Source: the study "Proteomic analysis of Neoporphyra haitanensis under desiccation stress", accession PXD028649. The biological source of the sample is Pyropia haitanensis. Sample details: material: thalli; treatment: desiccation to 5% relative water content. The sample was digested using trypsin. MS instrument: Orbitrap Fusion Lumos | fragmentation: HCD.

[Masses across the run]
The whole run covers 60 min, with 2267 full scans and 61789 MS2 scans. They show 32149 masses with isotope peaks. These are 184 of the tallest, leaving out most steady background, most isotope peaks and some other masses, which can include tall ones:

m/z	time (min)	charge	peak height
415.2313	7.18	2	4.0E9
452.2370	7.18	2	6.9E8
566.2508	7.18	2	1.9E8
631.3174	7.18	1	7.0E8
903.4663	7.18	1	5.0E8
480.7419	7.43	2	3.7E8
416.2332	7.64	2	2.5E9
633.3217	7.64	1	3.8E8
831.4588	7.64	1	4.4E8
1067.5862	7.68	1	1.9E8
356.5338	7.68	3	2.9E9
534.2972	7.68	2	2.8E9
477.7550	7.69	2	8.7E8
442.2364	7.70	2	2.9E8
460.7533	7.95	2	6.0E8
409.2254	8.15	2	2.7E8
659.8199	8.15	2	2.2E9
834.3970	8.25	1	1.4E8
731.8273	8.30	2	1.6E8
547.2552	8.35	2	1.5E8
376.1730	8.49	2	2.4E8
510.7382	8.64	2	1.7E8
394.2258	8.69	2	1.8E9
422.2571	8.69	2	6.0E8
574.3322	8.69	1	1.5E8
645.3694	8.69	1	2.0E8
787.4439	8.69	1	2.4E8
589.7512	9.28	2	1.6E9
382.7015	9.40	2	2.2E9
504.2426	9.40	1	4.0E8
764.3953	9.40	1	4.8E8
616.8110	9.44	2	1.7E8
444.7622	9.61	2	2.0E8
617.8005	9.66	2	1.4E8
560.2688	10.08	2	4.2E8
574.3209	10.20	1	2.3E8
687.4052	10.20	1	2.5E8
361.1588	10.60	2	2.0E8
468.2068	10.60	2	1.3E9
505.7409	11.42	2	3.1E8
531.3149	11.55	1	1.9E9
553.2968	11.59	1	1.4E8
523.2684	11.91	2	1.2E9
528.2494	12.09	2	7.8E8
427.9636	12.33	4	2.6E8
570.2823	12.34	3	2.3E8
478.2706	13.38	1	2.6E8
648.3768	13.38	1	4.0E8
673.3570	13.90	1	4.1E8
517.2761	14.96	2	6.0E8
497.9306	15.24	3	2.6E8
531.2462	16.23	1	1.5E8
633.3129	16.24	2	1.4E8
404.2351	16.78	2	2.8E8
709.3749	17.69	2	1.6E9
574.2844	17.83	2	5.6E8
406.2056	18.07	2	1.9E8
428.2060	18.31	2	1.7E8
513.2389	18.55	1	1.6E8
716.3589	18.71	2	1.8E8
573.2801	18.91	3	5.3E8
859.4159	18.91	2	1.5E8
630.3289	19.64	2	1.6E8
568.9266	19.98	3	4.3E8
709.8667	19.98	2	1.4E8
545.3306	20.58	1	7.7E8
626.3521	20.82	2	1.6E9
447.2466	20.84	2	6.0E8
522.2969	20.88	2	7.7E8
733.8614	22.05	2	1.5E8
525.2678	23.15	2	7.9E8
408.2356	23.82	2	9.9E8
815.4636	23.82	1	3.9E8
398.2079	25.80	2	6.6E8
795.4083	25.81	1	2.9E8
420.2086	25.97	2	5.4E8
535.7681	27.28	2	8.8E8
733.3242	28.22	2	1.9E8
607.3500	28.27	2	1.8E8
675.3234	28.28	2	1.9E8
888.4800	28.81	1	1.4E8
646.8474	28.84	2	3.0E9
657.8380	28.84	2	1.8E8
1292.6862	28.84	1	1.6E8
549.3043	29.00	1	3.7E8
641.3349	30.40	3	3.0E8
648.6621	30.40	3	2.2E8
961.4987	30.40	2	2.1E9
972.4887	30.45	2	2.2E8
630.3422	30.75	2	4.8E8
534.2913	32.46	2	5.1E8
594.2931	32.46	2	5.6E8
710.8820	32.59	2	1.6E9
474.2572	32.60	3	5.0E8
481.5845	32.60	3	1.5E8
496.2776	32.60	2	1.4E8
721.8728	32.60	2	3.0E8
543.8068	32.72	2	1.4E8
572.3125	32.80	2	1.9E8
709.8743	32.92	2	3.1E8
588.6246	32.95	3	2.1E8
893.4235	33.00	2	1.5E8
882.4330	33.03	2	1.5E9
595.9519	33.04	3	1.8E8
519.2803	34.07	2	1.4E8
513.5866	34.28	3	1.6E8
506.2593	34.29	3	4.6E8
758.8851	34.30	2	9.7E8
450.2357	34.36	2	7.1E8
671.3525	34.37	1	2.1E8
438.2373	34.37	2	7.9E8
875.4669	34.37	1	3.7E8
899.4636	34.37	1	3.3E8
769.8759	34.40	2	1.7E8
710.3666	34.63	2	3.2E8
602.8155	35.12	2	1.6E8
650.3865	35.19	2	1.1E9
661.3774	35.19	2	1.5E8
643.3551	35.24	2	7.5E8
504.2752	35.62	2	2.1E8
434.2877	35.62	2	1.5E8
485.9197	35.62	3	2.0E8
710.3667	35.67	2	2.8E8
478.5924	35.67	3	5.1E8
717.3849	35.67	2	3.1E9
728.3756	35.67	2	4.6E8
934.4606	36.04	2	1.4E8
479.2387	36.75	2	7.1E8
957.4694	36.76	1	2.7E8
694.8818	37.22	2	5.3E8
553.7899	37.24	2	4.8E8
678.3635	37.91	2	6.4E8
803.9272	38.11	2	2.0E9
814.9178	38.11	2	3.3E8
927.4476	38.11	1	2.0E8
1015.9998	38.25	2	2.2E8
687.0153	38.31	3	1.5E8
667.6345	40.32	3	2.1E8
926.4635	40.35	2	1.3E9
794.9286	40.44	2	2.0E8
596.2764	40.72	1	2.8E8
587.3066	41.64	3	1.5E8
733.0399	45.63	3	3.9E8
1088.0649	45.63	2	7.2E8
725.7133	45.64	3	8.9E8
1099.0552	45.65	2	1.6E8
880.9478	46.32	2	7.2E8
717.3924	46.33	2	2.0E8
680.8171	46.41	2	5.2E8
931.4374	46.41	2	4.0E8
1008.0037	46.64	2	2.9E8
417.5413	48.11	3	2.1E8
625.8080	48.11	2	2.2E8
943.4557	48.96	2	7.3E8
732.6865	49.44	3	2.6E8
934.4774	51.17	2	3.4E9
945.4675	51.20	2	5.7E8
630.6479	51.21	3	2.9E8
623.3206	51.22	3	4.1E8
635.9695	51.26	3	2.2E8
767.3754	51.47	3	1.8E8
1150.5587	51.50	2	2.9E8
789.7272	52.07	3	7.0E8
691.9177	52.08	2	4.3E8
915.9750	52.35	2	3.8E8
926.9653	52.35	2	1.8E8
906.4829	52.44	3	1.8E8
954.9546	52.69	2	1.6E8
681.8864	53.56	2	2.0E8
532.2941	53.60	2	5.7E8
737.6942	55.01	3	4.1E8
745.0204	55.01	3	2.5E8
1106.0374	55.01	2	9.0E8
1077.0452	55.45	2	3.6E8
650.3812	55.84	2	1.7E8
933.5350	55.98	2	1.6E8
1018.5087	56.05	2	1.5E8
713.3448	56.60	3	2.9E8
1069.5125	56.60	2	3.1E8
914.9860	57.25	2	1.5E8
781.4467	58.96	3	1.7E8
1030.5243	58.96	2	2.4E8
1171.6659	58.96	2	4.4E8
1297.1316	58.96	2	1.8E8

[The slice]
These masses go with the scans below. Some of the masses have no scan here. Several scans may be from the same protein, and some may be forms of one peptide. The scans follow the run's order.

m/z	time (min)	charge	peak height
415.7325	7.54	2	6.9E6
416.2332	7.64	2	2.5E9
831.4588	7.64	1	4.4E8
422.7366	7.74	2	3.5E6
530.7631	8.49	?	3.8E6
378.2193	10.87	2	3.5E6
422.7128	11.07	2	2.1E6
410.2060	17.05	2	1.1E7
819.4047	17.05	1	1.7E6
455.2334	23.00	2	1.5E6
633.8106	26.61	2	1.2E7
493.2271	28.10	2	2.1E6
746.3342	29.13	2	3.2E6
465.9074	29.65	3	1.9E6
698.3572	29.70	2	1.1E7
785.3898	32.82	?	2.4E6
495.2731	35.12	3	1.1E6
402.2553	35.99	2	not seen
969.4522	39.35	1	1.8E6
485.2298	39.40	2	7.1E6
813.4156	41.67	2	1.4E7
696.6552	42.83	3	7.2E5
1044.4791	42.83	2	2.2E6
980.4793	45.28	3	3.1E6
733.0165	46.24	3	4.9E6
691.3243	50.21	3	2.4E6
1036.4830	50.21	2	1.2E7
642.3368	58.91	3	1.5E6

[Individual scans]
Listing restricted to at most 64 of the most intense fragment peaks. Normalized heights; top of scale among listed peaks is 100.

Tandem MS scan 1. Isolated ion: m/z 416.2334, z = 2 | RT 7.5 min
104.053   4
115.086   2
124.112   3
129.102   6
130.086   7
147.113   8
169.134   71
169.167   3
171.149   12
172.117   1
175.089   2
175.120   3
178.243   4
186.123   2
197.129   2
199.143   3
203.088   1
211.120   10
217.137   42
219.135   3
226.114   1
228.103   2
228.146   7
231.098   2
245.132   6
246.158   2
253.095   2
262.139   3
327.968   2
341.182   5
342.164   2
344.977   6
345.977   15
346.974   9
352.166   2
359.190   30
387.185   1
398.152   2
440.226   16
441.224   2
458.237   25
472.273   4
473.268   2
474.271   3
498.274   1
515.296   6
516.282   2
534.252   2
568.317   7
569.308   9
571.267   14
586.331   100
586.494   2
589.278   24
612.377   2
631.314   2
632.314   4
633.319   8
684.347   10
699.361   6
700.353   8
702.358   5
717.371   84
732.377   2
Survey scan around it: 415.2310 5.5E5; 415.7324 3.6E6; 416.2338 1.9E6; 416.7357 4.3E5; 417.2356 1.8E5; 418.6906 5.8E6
Fragment annotation: 147.113 y1 +K; 262.139 y2 +D; 359.190 y3 +P; 515.296 y4 +R; 586.331 y5 +A; 717.371 y6 +M; 245.132 b2 +LM; 472.273 b4 +AR; 684.347 b6 +PD; 129.102 y1-H2O; 130.086 y1-NH3; 341.182 y3-H2O; 342.164 y3-NH3; 568.317 y5-H2O; 569.308 y5-NH3; 699.361 y6-H2O; 700.353 y6-NH3; 217.137 a2; 228.146 internal AR; 440.226 internal ARPD; 104.053 immonium M
First choice: LMARPDK picked at isotope +1, near certain
From: Uncharacterized protein (I4F81_007035, A0ACC3C3F5, Pyropia yezoensis)

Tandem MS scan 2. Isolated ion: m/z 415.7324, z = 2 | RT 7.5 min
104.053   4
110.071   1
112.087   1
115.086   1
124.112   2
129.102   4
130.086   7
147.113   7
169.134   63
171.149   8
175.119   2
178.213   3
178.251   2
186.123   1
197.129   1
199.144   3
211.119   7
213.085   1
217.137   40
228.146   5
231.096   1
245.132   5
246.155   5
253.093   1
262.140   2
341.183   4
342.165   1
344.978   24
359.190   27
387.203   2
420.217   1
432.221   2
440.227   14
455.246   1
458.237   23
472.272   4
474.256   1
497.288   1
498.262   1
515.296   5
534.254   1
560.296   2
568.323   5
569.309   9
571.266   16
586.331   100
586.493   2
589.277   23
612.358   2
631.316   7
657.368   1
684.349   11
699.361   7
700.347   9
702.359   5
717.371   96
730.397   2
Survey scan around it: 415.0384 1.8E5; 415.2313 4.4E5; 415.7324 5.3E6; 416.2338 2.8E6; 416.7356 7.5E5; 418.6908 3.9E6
Fragment annotation: 147.113 y1 +K; 262.140 y2 +D; 359.190 y3 +P; 515.296 y4 +R; 586.331 y5 +A; 717.371 y6 +M; 245.132 b2 +LM; 472.272 b4 +AR; 684.349 b6 +PD; 129.102 y1-H2O; 130.086 y1-NH3; 341.183 y3-H2O; 342.165 y3-NH3; 497.288 y4-H2O; 498.262 y4-NH3; 568.323 y5-H2O; 569.309 y5-NH3; 699.361 y6-H2O; 700.347 y6-NH3; 455.246 b4-NH3; 217.137 a2; 213.085 internal PD; 228.146 internal AR; 440.227 internal ARPD; 104.053 immonium M; 112.087 immonium R-NH3
First choice: LMARPDK, near certain
From: Uncharacterized protein (I4F81_007035, A0ACC3C3F5, Pyropia yezoensis)

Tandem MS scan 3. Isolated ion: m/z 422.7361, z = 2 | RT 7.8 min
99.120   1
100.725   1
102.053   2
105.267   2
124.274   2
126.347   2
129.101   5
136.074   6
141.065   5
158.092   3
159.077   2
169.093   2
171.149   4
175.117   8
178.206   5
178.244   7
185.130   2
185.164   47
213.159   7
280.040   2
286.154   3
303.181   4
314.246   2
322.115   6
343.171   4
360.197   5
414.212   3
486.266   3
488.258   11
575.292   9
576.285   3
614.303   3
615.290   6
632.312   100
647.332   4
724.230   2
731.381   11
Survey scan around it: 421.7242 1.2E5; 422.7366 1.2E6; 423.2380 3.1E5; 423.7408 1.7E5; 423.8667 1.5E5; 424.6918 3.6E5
Fragment annotation: 175.117 y1 +R; 303.181 y3 +GA; 360.197 y4 +G; 488.258 y6 +GA; 575.292 y7 +S; 632.312 y8 +G; 731.381 y9 +V; 213.159 b2 +LV; 158.092 y1-NH3; 286.154 y3-NH3; 343.171 y4-NH3; 414.212 y5-NH3; 614.303 y8-H2O; 615.290 y8-NH3; 185.164 a2
First choice: LVGSGAGGAR, near certain
From: Uncharacterized protein (I4F81_007035, A0ACC3C3F5, Pyropia yezoensis)

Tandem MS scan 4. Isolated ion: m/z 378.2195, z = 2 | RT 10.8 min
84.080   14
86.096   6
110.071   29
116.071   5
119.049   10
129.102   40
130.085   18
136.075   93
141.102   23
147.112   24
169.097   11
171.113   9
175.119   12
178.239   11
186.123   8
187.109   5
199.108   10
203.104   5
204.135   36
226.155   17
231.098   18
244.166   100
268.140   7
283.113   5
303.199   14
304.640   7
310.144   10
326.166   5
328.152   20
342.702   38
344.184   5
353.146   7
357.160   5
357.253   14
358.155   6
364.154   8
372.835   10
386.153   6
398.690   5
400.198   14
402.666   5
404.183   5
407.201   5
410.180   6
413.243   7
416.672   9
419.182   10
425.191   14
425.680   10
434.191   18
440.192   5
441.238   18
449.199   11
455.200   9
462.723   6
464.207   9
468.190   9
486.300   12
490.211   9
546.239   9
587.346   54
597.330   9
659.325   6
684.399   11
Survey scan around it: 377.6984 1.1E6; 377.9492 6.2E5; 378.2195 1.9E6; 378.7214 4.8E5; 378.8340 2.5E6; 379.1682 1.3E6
Fragment annotation: 147.112 y1 +K; 244.166 y2 +P; 357.253 y3 +L; 486.300 y4 +E; 587.346 y5 +T; 684.399 y6 +P; 342.702 y6++; 169.097 b2 +AP; 129.102 y1-H2O; 130.085 y1-NH3; 226.155 y2-H2O; 141.102 a2; 310.144 internal PTE-H2O; 328.152 internal PTE; 344.184 internal TEL; 441.238 internal PTEL; 84.080 immonium K-NH3; 86.096 immonium L/I
First choice: APTELPK, near certain
From: Uncharacterized protein (I4F81_006759, A0ACC3C255, Pyropia yezoensis)

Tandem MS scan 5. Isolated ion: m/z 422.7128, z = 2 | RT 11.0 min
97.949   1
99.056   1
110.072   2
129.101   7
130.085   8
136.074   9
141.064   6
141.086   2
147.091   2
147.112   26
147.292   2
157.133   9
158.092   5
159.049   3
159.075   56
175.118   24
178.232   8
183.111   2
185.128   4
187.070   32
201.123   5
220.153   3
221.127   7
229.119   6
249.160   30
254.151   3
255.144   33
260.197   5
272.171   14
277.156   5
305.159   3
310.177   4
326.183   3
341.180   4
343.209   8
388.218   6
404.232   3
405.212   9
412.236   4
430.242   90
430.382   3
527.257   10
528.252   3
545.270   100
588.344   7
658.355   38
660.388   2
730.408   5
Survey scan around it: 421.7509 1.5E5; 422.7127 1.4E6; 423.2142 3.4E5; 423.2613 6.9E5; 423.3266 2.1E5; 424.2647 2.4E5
Fragment annotation: 175.118 y1 +R; 272.171 y2 +P; 343.209 y3 +A; 430.242 y4 +S; 545.270 y5 +D; 658.355 y6 +L; 187.070 b2 +DA; 158.092 y1-NH3; 255.144 y2-NH3; 326.183 y3-NH3; 412.236 y4-H2O; 527.257 y5-H2O; 528.252 y5-NH3; 159.075 a2; 157.133 internal AL-CO; 185.128 internal AL; 201.123 internal LD-CO; 229.119 internal LD
First choice: DALDSAPR, near certain
From: Uncharacterized protein (I4F81_000068, A0ACC3BIW6, Pyropia yezoensis)

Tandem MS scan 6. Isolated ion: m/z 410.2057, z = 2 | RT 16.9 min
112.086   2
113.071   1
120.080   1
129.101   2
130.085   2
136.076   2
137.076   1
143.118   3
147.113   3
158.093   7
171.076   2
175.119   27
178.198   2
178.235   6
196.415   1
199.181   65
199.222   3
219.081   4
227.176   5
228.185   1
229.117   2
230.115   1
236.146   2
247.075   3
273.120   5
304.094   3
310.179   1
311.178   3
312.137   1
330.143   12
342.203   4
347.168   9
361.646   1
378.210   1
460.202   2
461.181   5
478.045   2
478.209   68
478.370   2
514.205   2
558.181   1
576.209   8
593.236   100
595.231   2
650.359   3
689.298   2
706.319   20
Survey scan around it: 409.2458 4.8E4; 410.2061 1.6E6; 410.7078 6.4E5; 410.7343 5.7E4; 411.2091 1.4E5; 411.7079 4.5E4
Fragment annotation: 175.119 y1 +R; 347.168 y3 +GD; 478.209 y4 +M; 593.236 y5 +D; 706.319 y6 +I; 227.176 b2 +LI; 342.203 b3 +D; 158.093 y1-NH3; 273.120 y2-NH3; 330.143 y3-NH3; 460.202 y4-H2O; 461.181 y4-NH3; 576.209 y5-NH3; 689.298 y6-NH3; 199.181 a2; 219.081 internal DM-CO; 229.117 internal ID; 247.075 internal DM; 304.094 internal DMG; 112.086 immonium R-NH3
First choice: LIDMGDR, near certain
From: Uncharacterized protein (I4F81_007035, A0ACC3C3F5, Pyropia yezoensis)

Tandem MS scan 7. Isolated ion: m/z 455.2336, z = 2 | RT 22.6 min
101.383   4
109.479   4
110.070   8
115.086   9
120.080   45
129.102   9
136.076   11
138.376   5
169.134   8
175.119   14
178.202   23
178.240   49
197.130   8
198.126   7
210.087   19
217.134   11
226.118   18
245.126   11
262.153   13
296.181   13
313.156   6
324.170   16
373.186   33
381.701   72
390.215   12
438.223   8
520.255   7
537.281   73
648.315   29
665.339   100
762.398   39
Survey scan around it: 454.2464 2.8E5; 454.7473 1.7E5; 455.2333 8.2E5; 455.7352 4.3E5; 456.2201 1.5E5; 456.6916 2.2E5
Fragment annotation: 175.119 y1 +R; 262.153 y2 +S; 390.215 y3 +Q; 537.281 y4 +F; 665.339 y5 +Q; 762.398 y6 +P; 381.701 y6++; 245.126 b2 +FP; 373.186 b3 +Q; 520.255 b4 +F; 648.315 b5 +Q; 324.170 y5-H2O++; 217.134 a2; 198.126 internal PQ-CO; 226.118 internal PQ; 120.080 immonium F
First choice: FPQFQSR, near certain
From: Uncharacterized protein (I4F81_002290, A0ACC3BNZ1, Pyropia yezoensis)

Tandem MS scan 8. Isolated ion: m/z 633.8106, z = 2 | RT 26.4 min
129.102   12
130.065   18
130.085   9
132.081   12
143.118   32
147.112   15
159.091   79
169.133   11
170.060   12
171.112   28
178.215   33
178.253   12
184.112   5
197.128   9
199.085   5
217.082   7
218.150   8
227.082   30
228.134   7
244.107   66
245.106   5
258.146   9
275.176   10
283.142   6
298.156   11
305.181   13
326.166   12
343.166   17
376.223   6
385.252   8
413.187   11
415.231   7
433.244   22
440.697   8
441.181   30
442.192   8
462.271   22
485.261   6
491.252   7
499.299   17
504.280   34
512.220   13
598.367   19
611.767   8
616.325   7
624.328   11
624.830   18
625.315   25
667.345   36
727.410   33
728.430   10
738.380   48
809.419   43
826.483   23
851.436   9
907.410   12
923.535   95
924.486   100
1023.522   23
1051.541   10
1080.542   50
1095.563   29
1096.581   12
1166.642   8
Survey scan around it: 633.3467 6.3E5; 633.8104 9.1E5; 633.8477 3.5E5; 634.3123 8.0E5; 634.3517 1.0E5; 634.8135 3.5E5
Fragment annotation: 147.112 y1 +K; 275.176 y2 +Q; 376.223 y3 +T; 433.244 y4 +G; 504.280 y5 +A; 667.345 y6 +Y; 738.380 y7 +A; 809.419 y8 +A; 1023.522 y10 +VD; 1080.542 y11 +G; 244.107 b2 +WG; 129.102 y1-H2O; 130.085 y1-NH3; 258.146 y2-NH3; 415.231 y4-H2O; 907.410 y9-NH3; 343.166 internal GVDA; 159.091 immonium W
First choice: WGVDAAYAGTQK, near certain
From: Uncharacterized protein (I4F81_007035, A0ACC3C3F5, Pyropia yezoensis)

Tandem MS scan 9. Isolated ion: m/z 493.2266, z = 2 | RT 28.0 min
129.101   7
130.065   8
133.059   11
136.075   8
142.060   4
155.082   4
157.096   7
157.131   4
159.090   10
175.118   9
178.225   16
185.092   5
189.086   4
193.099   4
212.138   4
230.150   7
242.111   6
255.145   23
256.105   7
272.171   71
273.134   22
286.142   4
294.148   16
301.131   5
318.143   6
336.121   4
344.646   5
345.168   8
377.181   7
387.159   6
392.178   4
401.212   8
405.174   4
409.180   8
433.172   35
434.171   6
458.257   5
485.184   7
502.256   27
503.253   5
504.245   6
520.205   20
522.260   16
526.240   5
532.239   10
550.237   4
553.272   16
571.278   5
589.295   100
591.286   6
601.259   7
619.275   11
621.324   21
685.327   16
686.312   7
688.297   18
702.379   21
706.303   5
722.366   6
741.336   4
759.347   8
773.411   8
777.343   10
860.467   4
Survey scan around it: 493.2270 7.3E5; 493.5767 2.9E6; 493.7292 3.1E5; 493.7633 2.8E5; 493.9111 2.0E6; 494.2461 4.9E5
Fragment annotation: 294.148 y2 +M(ox)K; 409.180 y3 +D; 522.260 y4 +L; 685.327 y5 +Y; 301.131 b2 +NW; 129.101 y1-H2O; 230.150 y2-CH4SO; 504.245 y4-H2O; 621.324 y5-CH4SO; 273.134 a2; 136.075 immonium Y; 159.090 immonium W
First choice: NWYLDM(ox)K, very likely
From: Uncharacterized protein (I4F81_007035, A0ACC3C3F5, Pyropia yezoensis)

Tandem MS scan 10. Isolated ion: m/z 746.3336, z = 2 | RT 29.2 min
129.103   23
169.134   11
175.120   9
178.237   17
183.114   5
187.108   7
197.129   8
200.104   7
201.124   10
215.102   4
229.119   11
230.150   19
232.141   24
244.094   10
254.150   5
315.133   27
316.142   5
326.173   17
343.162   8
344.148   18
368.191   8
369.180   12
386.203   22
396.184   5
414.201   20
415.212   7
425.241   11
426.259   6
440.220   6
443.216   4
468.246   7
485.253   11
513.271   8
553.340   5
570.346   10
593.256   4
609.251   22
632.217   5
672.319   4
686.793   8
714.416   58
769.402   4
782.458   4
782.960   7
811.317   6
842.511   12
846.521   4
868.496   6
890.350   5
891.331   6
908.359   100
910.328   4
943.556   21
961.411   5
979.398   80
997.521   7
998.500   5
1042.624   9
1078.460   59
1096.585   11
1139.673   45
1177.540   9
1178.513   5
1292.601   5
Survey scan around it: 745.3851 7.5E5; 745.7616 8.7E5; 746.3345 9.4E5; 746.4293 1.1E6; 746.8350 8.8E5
Fragment annotation: 175.120 y1 +R; 232.141 y2 +G; 609.251 y5 +MMD; 811.317 y7 +SD; 908.359 y8 +P; 979.398 y9 +A; 1078.460 y10 +V; 1177.540 y11 +V; 200.104 b3 +AGA; 315.133 b4 +D; 414.201 b5 +V; 513.271 b6 +V; 890.350 y8-H2O; 891.331 y8-NH3; 396.184 b5-H2O; 386.203 a5; 187.108 internal DV-CO; 215.102 internal DV; 244.094 internal GAD; 343.162 internal GADV
First choice: AGADVVAPSDMMDGR, near certain
From: Uncharacterized protein (I4F81_000068, A0ACC3BIW6, Pyropia yezoensis)

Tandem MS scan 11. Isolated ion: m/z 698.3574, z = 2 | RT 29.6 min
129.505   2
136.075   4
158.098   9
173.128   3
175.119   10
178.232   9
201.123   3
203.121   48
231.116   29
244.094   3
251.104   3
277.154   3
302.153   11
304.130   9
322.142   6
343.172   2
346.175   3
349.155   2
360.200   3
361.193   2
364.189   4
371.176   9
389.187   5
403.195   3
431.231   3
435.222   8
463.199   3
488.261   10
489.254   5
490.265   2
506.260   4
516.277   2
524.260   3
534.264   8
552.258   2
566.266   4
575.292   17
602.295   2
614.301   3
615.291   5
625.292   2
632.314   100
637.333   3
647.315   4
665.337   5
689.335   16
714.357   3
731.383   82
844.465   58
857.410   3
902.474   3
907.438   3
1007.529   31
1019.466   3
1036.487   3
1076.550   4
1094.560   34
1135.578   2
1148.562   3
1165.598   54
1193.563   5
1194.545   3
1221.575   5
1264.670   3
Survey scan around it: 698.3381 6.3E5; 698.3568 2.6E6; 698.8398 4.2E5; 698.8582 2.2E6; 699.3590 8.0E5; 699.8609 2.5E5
Relative to scan 3, this peptide measures about 551.24 Da heavier. The peaks in common include that scan's y1, y4, y6, y7, y8 and y9.
Fragment annotation: 175.119 y1 +R; 360.200 y4 +GGA; 488.261 y6 +GA; 575.292 y7 +S; 632.314 y8 +G; 731.383 y9 +V; 844.465 y10 +L; 1007.529 y11 +Y; 1094.560 y12 +S; 1165.598 y13 +A; 1264.670 y14 +V; 231.116 b2 +MV; 302.153 b3 +A; 389.187 b4 +S; 665.337 b6 +YL; 343.172 y4-NH3; 614.301 y8-H2O; 615.291 y8-NH3; 714.357 y9-NH3; 1076.550 y12-H2O; 1148.562 y13-NH3; 371.176 b4-H2O; 203.121 a2; 361.193 a4; 251.104 internal SY; 277.154 internal YL; 304.130 internal ASY-H2O; 322.142 internal ASY; 346.175 internal SYL-H2O; 364.189 internal SYL; 435.222 internal ASYL; 136.075 immonium Y
First choice: MVASYLVGSGAGGAR, near certain
From: Uncharacterized protein (I4F81_007035, A0ACC3C3F5, Pyropia yezoensis)

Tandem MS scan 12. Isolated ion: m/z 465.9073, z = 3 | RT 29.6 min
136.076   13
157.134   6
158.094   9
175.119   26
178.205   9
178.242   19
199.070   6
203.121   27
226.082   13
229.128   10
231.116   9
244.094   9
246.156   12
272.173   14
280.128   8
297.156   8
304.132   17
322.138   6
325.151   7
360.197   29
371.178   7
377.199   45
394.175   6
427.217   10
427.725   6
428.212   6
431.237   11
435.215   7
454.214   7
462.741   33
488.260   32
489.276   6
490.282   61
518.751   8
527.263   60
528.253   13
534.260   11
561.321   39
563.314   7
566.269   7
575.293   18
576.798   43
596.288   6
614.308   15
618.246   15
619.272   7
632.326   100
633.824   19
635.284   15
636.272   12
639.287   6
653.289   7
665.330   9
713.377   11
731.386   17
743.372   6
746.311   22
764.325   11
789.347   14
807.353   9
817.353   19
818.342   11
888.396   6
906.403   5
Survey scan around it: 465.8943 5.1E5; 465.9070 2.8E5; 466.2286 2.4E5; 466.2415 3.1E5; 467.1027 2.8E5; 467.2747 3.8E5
The same neutral mass as scan 11, at another charge and at about the same time. Recurring here: scan 11's b2, b6, y1, y4, y6, y7 and y9.
Fragment annotation: 175.119 y1 +R; 246.156 y2 +A; 360.197 y4 +GG; 431.237 y5 +A; 488.260 y6 +G; 575.293 y7 +S; 731.386 y9 +VG; 231.116 b2 +MV; 665.330 b6; 158.094 y1-NH3; 229.128 y2-NH3; 614.308 y8-H2O; 713.377 y9-H2O; 371.178 b4-H2O; 203.121 a2; 304.132 internal ASY-H2O; 322.138 internal ASY; 136.076 immonium Y
First choice: MVASYLVGSGAGGAR, near certain
From: Uncharacterized protein (I4F81_007035, A0ACC3C3F5, Pyropia yezoensis)

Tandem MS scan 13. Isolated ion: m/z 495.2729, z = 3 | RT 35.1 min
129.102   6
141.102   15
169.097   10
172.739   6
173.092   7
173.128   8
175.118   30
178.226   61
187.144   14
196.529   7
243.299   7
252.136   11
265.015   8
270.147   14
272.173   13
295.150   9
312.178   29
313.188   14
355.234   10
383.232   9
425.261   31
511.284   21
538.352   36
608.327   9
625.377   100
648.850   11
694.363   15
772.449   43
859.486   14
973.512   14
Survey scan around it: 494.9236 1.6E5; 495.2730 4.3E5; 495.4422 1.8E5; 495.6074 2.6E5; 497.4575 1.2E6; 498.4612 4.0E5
Fragment annotation: 175.118 y1 +R; 312.178 y2 +H; 425.261 y3 +I; 538.352 y4 +L; 625.377 y5 +S; 313.188 y5++; 772.449 y6 +F; 859.486 y7 +S; 973.512 y8 +N; 169.097 b2 +PA; 270.147 b3 +T; 383.232 b4 +I; 511.284 b5 +Q; 295.150 y2-NH3; 252.136 b3-H2O; 694.363 b7-H2O; 141.102 a2; 355.234 a4; 173.092 internal AT
First choice: PATIQNSFSLIHR, near certain
From: Uncharacterized protein (I4F81_002290, A0ACC3BNZ1, Pyropia yezoensis)

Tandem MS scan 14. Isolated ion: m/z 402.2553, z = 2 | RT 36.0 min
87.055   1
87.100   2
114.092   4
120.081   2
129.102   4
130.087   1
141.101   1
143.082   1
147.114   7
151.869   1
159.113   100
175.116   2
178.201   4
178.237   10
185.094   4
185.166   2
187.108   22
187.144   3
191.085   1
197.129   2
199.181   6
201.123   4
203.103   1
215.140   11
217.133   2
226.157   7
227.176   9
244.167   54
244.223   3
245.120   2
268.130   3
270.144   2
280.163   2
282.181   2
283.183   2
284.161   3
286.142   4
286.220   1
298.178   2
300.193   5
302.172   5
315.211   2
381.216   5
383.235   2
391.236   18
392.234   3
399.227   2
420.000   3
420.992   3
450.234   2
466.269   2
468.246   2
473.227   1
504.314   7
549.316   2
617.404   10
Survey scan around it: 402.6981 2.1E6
Fragment annotation: 147.114 y1 +K; 244.167 y2 +P; 391.236 y3 +F; 617.404 y5 +IL; 187.108 b2 +SV; 300.193 b3 +I; 129.102 y1-H2O; 130.087 y1-NH3; 226.157 y2-H2O; 282.181 b3-H2O; 159.113 a2; 199.181 internal IL-CO; 227.176 internal IL; 120.081 immonium F
First choice: SVILFPK, likely
From: Uncharacterized protein (I4F81_000068, A0ACC3BIW6, Pyropia yezoensis), if the peptide is right

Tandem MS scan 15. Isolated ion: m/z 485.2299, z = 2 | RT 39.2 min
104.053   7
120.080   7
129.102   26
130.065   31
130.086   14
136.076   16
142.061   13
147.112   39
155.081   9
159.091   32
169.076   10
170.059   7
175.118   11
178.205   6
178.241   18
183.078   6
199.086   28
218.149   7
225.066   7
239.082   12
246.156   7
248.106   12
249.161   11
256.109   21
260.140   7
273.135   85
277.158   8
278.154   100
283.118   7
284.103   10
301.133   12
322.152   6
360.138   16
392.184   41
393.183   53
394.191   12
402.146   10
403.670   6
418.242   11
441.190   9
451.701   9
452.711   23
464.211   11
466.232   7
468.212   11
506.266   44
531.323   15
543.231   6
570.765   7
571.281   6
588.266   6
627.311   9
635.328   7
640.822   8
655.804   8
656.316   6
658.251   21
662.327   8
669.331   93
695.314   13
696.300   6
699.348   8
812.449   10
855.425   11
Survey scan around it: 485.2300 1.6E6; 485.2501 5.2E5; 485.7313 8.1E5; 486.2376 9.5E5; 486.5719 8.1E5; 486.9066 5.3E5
Relative to scan 9, the neutral mass is about 15.99 Da lighter. The peaks in common include scan 9's b2. Shifted by that mass: that scan's y2 to 278.154, y3 to 393.183, y4 to 506.266, y5 to 669.331.
Fragment annotation: 147.112 y1 +K; 278.154 y2 +M; 393.183 y3 +D; 506.266 y4 +L; 669.331 y5 +Y; 301.133 b2 +NW; 129.102 y1-H2O; 130.086 y1-NH3; 283.118 b2-H2O; 284.103 b2-NH3; 273.135 a2; 249.161 internal YL-CO; 277.158 internal YL; 392.184 internal YLD; 104.053 immonium M; 136.076 immonium Y; 159.091 immonium W
First choice: NWYLDMK, near certain
From: Uncharacterized protein (I4F81_007035, A0ACC3C3F5, Pyropia yezoensis)

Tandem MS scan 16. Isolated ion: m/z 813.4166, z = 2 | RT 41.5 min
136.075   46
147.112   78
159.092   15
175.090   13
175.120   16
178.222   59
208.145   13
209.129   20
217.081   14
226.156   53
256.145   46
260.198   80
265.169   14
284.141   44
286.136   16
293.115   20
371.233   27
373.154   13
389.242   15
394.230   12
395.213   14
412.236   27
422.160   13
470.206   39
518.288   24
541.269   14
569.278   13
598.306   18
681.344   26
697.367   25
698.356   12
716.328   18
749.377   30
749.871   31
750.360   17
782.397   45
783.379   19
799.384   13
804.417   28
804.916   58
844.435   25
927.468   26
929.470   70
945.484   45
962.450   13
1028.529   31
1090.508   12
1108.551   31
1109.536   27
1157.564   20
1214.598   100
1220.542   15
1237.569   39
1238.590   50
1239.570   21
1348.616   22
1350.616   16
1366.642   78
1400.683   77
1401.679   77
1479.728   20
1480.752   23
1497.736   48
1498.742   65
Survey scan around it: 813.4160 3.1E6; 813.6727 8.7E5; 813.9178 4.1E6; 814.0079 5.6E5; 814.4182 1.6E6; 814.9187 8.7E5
Fragment annotation: none made
First choice: unknown

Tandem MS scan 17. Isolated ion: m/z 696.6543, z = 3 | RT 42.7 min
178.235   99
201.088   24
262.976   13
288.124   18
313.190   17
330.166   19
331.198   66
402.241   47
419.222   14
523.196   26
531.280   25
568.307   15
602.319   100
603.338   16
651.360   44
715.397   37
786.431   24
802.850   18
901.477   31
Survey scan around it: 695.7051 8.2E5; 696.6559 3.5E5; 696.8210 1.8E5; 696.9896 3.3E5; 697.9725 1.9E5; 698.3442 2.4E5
Fragment annotation: none made
First choice: no peptide assigned

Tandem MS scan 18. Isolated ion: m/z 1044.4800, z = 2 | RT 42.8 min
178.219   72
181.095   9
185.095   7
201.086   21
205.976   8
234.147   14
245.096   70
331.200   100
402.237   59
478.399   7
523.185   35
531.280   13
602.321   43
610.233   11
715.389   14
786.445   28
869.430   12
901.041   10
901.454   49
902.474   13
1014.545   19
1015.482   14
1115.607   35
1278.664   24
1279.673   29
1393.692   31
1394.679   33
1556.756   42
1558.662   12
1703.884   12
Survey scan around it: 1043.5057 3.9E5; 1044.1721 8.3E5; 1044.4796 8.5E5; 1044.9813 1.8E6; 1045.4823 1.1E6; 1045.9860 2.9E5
Fragment annotation: none made
First choice: no confident match

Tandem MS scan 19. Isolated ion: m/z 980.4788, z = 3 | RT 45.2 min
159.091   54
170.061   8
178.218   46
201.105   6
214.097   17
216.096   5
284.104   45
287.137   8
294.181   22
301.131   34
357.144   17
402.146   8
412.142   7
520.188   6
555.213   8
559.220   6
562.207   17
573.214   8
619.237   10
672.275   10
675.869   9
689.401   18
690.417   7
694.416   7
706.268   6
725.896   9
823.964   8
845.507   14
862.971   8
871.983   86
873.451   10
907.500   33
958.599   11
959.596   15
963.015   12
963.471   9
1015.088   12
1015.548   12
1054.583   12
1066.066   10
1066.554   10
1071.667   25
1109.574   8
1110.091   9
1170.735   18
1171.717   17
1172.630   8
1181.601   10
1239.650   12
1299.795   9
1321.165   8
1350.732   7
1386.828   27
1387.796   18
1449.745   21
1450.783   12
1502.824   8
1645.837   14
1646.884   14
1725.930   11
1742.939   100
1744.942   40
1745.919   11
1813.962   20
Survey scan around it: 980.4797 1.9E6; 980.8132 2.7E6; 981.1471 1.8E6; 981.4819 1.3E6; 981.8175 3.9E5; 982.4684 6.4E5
Fragment annotation: 294.181 y2 +FK; 689.401 y6; 845.507 y7 +R; 958.599 y8 +L; 1071.667 y9 +I; 1170.735 y10 +V; 1299.795 y11 +E; 1386.828 y12 +S; 1742.939 y16; 871.983 y16++; 1813.962 y17 +A; 907.500 y17++; 301.131 b2 +WN; 1725.930 y16-NH3; 862.971 y16-H2O++; 963.015 y18-NH3++; 284.104 b2-NH3; 562.207 b4-NH3; 287.137 internal SQA; 357.144 internal PGSD; 573.214 internal PGSDSE; 159.091 immonium W
First choice: WNYDGSSTSQAPGSDSEVILRPQAVFK, very likely
From: Uncharacterized protein (I4F81_006759, A0ACC3C255, Pyropia yezoensis)

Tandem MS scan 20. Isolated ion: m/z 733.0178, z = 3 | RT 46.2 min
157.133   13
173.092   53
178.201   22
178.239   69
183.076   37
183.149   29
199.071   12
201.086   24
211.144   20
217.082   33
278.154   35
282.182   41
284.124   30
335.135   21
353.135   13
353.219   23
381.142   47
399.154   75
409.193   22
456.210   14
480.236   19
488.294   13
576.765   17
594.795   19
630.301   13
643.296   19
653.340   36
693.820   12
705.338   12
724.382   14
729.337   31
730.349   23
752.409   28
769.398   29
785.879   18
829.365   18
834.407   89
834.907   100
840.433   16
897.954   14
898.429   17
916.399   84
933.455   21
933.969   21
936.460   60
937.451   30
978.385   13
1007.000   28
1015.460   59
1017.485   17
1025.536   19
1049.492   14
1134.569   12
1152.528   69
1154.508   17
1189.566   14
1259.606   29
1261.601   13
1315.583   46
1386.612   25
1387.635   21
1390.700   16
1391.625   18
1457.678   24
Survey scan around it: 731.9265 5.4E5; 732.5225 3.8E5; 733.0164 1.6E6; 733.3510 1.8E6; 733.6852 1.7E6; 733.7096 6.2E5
Fragment annotation: 278.154 y2 +MK; 409.193 y3 +M; 480.236 y4 +A; 643.296 y5 +Y; 829.365 y7 +GE; 916.399 y8 +S; 1015.460 y9 +V; 1152.528 y10 +H; 576.765 y10++; 1315.583 y11 +Y; 1386.612 y12 +A; 693.820 y12++; 1457.678 y13 +A; 729.337 y13++; 785.879 y14++ +L; 834.407 y15++ +P; 201.086 b2 +EA; 183.076 b2-H2O; 284.124 b3-H2O; 399.154 b4-H2O; 173.092 a2; 183.149 internal LP-CO; 199.071 internal TD-H2O; 211.144 internal LP; 217.082 internal TD; 282.182 internal PLA; 353.219 internal PLAA; 834.907 y15++ 13C
First choice: EATDLPLAAYHVSGEYAMMK, near certain
From: Uncharacterized protein (I4F81_000068, A0ACC3BIW6, Pyropia yezoensis)

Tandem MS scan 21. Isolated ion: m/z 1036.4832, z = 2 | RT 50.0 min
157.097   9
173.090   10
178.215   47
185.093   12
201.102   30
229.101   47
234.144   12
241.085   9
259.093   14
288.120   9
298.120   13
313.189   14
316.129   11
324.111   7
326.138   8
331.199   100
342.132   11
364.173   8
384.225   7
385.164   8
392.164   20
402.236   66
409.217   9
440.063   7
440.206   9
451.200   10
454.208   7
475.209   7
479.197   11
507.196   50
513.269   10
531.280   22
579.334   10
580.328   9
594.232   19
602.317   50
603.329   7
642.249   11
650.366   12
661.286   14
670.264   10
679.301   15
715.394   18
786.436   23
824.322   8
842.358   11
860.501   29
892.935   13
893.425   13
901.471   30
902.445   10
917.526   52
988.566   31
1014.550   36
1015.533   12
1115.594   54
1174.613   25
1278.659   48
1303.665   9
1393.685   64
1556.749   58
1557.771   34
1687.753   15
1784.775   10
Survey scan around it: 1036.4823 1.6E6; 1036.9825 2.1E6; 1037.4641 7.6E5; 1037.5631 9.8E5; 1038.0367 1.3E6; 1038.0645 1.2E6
Fragment annotation: none made
First choice: unidentified

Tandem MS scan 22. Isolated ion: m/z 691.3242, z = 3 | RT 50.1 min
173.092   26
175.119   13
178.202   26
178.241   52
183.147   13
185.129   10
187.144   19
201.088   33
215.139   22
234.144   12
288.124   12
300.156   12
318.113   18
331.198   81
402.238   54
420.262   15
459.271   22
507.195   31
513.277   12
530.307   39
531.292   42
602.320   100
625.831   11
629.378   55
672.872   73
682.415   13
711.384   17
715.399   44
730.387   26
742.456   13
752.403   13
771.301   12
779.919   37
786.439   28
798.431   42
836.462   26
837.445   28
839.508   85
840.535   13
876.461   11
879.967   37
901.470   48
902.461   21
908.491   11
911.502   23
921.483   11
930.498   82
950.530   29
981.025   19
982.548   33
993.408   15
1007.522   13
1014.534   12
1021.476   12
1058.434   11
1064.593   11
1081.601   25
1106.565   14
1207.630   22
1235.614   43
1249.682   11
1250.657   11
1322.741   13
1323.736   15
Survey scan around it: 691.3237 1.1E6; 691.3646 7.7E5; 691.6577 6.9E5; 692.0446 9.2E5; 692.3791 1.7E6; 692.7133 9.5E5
Fragment annotation: none made
First choice: unidentified

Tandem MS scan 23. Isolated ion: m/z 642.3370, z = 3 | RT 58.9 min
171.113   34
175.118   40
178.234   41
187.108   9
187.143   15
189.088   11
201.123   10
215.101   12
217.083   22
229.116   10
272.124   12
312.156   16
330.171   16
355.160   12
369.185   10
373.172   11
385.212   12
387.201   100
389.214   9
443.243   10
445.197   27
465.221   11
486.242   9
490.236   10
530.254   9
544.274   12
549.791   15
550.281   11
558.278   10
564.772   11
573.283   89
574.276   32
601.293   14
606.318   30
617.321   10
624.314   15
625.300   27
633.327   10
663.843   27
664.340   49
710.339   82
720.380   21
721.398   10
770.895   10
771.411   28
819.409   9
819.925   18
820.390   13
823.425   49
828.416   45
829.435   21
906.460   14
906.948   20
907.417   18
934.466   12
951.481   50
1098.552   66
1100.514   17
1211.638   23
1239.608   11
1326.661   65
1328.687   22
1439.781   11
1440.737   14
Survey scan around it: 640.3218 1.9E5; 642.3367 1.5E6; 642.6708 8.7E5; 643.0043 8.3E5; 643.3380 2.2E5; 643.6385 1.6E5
Fragment annotation: 175.118 y1 +R; 387.201 y3 +PD; 573.283 y4 +W; 710.339 y5 +H; 823.425 y6 +L; 951.481 y7 +Q; 1098.552 y8 +F; 1211.638 y9 +L; 606.318 y9++; 1326.661 y10 +D; 663.843 y10++; 720.380 y11++ +I; 770.895 y12++ +T; 828.416 y13++ +D; 906.460 y15++ +GV; 171.113 b2 +LG; 385.212 b4 +VD; 369.185 y3-H2O; 934.466 y7-NH3; 819.409 y13-H2O++; 187.108 internal VD-CO; 189.088 internal DT-CO; 215.101 internal VD; 217.083 internal DT; 272.124 internal GVD; 373.172 internal GVDT; 445.197 internal DTID
First choice: LGVDTIDLFQLHWPDR, near certain
From: Uncharacterized protein (I4F81_002290, A0ACC3BNZ1, Pyropia yezoensis)

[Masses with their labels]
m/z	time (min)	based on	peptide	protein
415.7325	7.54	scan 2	LMARPDK	Uncharacterized protein (A0ACC3C3F5)
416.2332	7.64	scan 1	LMARPDK picked at isotope +1	Uncharacterized protein (A0ACC3C3F5)
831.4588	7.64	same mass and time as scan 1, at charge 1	LMARPDK picked at isotope +1	Uncharacterized protein (A0ACC3C3F5)
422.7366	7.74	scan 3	LVGSGAGGAR	Uncharacterized protein (A0ACC3C3F5)
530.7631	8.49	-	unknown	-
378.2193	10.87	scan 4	APTELPK	Uncharacterized protein (A0ACC3C255)
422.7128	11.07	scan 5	DALDSAPR	Uncharacterized protein (A0ACC3BIW6)
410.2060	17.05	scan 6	LIDMGDR	Uncharacterized protein (A0ACC3C3F5)
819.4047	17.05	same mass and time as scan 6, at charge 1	LIDMGDR	Uncharacterized protein (A0ACC3C3F5)
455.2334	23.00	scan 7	FPQFQSR	Uncharacterized protein (A0ACC3BNZ1)
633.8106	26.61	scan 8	WGVDAAYAGTQK	Uncharacterized protein (A0ACC3C3F5)
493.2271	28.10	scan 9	NWYLDM(ox)K	Uncharacterized protein (A0ACC3C3F5)
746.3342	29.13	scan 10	AGADVVAPSDMMDGR	Uncharacterized protein (A0ACC3BIW6)
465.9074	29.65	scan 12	MVASYLVGSGAGGAR	Uncharacterized protein (A0ACC3C3F5)
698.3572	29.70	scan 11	MVASYLVGSGAGGAR	Uncharacterized protein (A0ACC3C3F5)
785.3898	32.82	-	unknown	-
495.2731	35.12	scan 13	PATIQNSFSLIHR	Uncharacterized protein (A0ACC3BNZ1)
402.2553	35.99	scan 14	SVILFPK (uncertain)	Uncharacterized protein (A0ACC3BIW6), if the peptide is right
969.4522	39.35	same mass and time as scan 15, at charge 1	NWYLDMK	Uncharacterized protein (A0ACC3C3F5)
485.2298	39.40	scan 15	NWYLDMK	Uncharacterized protein (A0ACC3C3F5)
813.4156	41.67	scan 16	unknown	-
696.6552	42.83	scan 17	unknown	-
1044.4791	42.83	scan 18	unknown	-
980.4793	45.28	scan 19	WNYDGSSTSQAPGSDSEVILRPQAVFK	Uncharacterized protein (A0ACC3C255)
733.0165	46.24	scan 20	EATDLPLAAYHVSGEYAMMK	Uncharacterized protein (A0ACC3BIW6)
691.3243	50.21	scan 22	unknown	-
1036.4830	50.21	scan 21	unknown	-
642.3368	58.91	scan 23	LGVDTIDLFQLHWPDR	Uncharacterized protein (A0ACC3BNZ1)

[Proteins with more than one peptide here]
- Scans 1, 2, 3, 6, 8, 9, 11, 12 and 15: 6 peptides of Uncharacterized protein (I4F81_007035, A0ACC3C3F5, Pyropia yezoensis). These scans cover residues 122-128, 208-219, 240-246 and 249-270 of its 405 residues.
- Scans 4 and 19: 2 peptides of Uncharacterized protein (I4F81_006759, A0ACC3C255, Pyropia yezoensis). These scans cover residues 41-74 of its 767 residues.
- Scans 5, 10 and 20: 3 peptides of Uncharacterized protein (I4F81_000068, A0ACC3BIW6, Pyropia yezoensis). These scans cover residues 244-258, 293-300 and 354-373 of its 416 residues. Scan 14 may belong here too.
- Scans 7, 13 and 23: 3 peptides of Uncharacterized protein (I4F81_002290, A0ACC3BNZ1, Pyropia yezoensis). These scans cover residues 210-225, 291-303 and 354-360 of its 447 residues.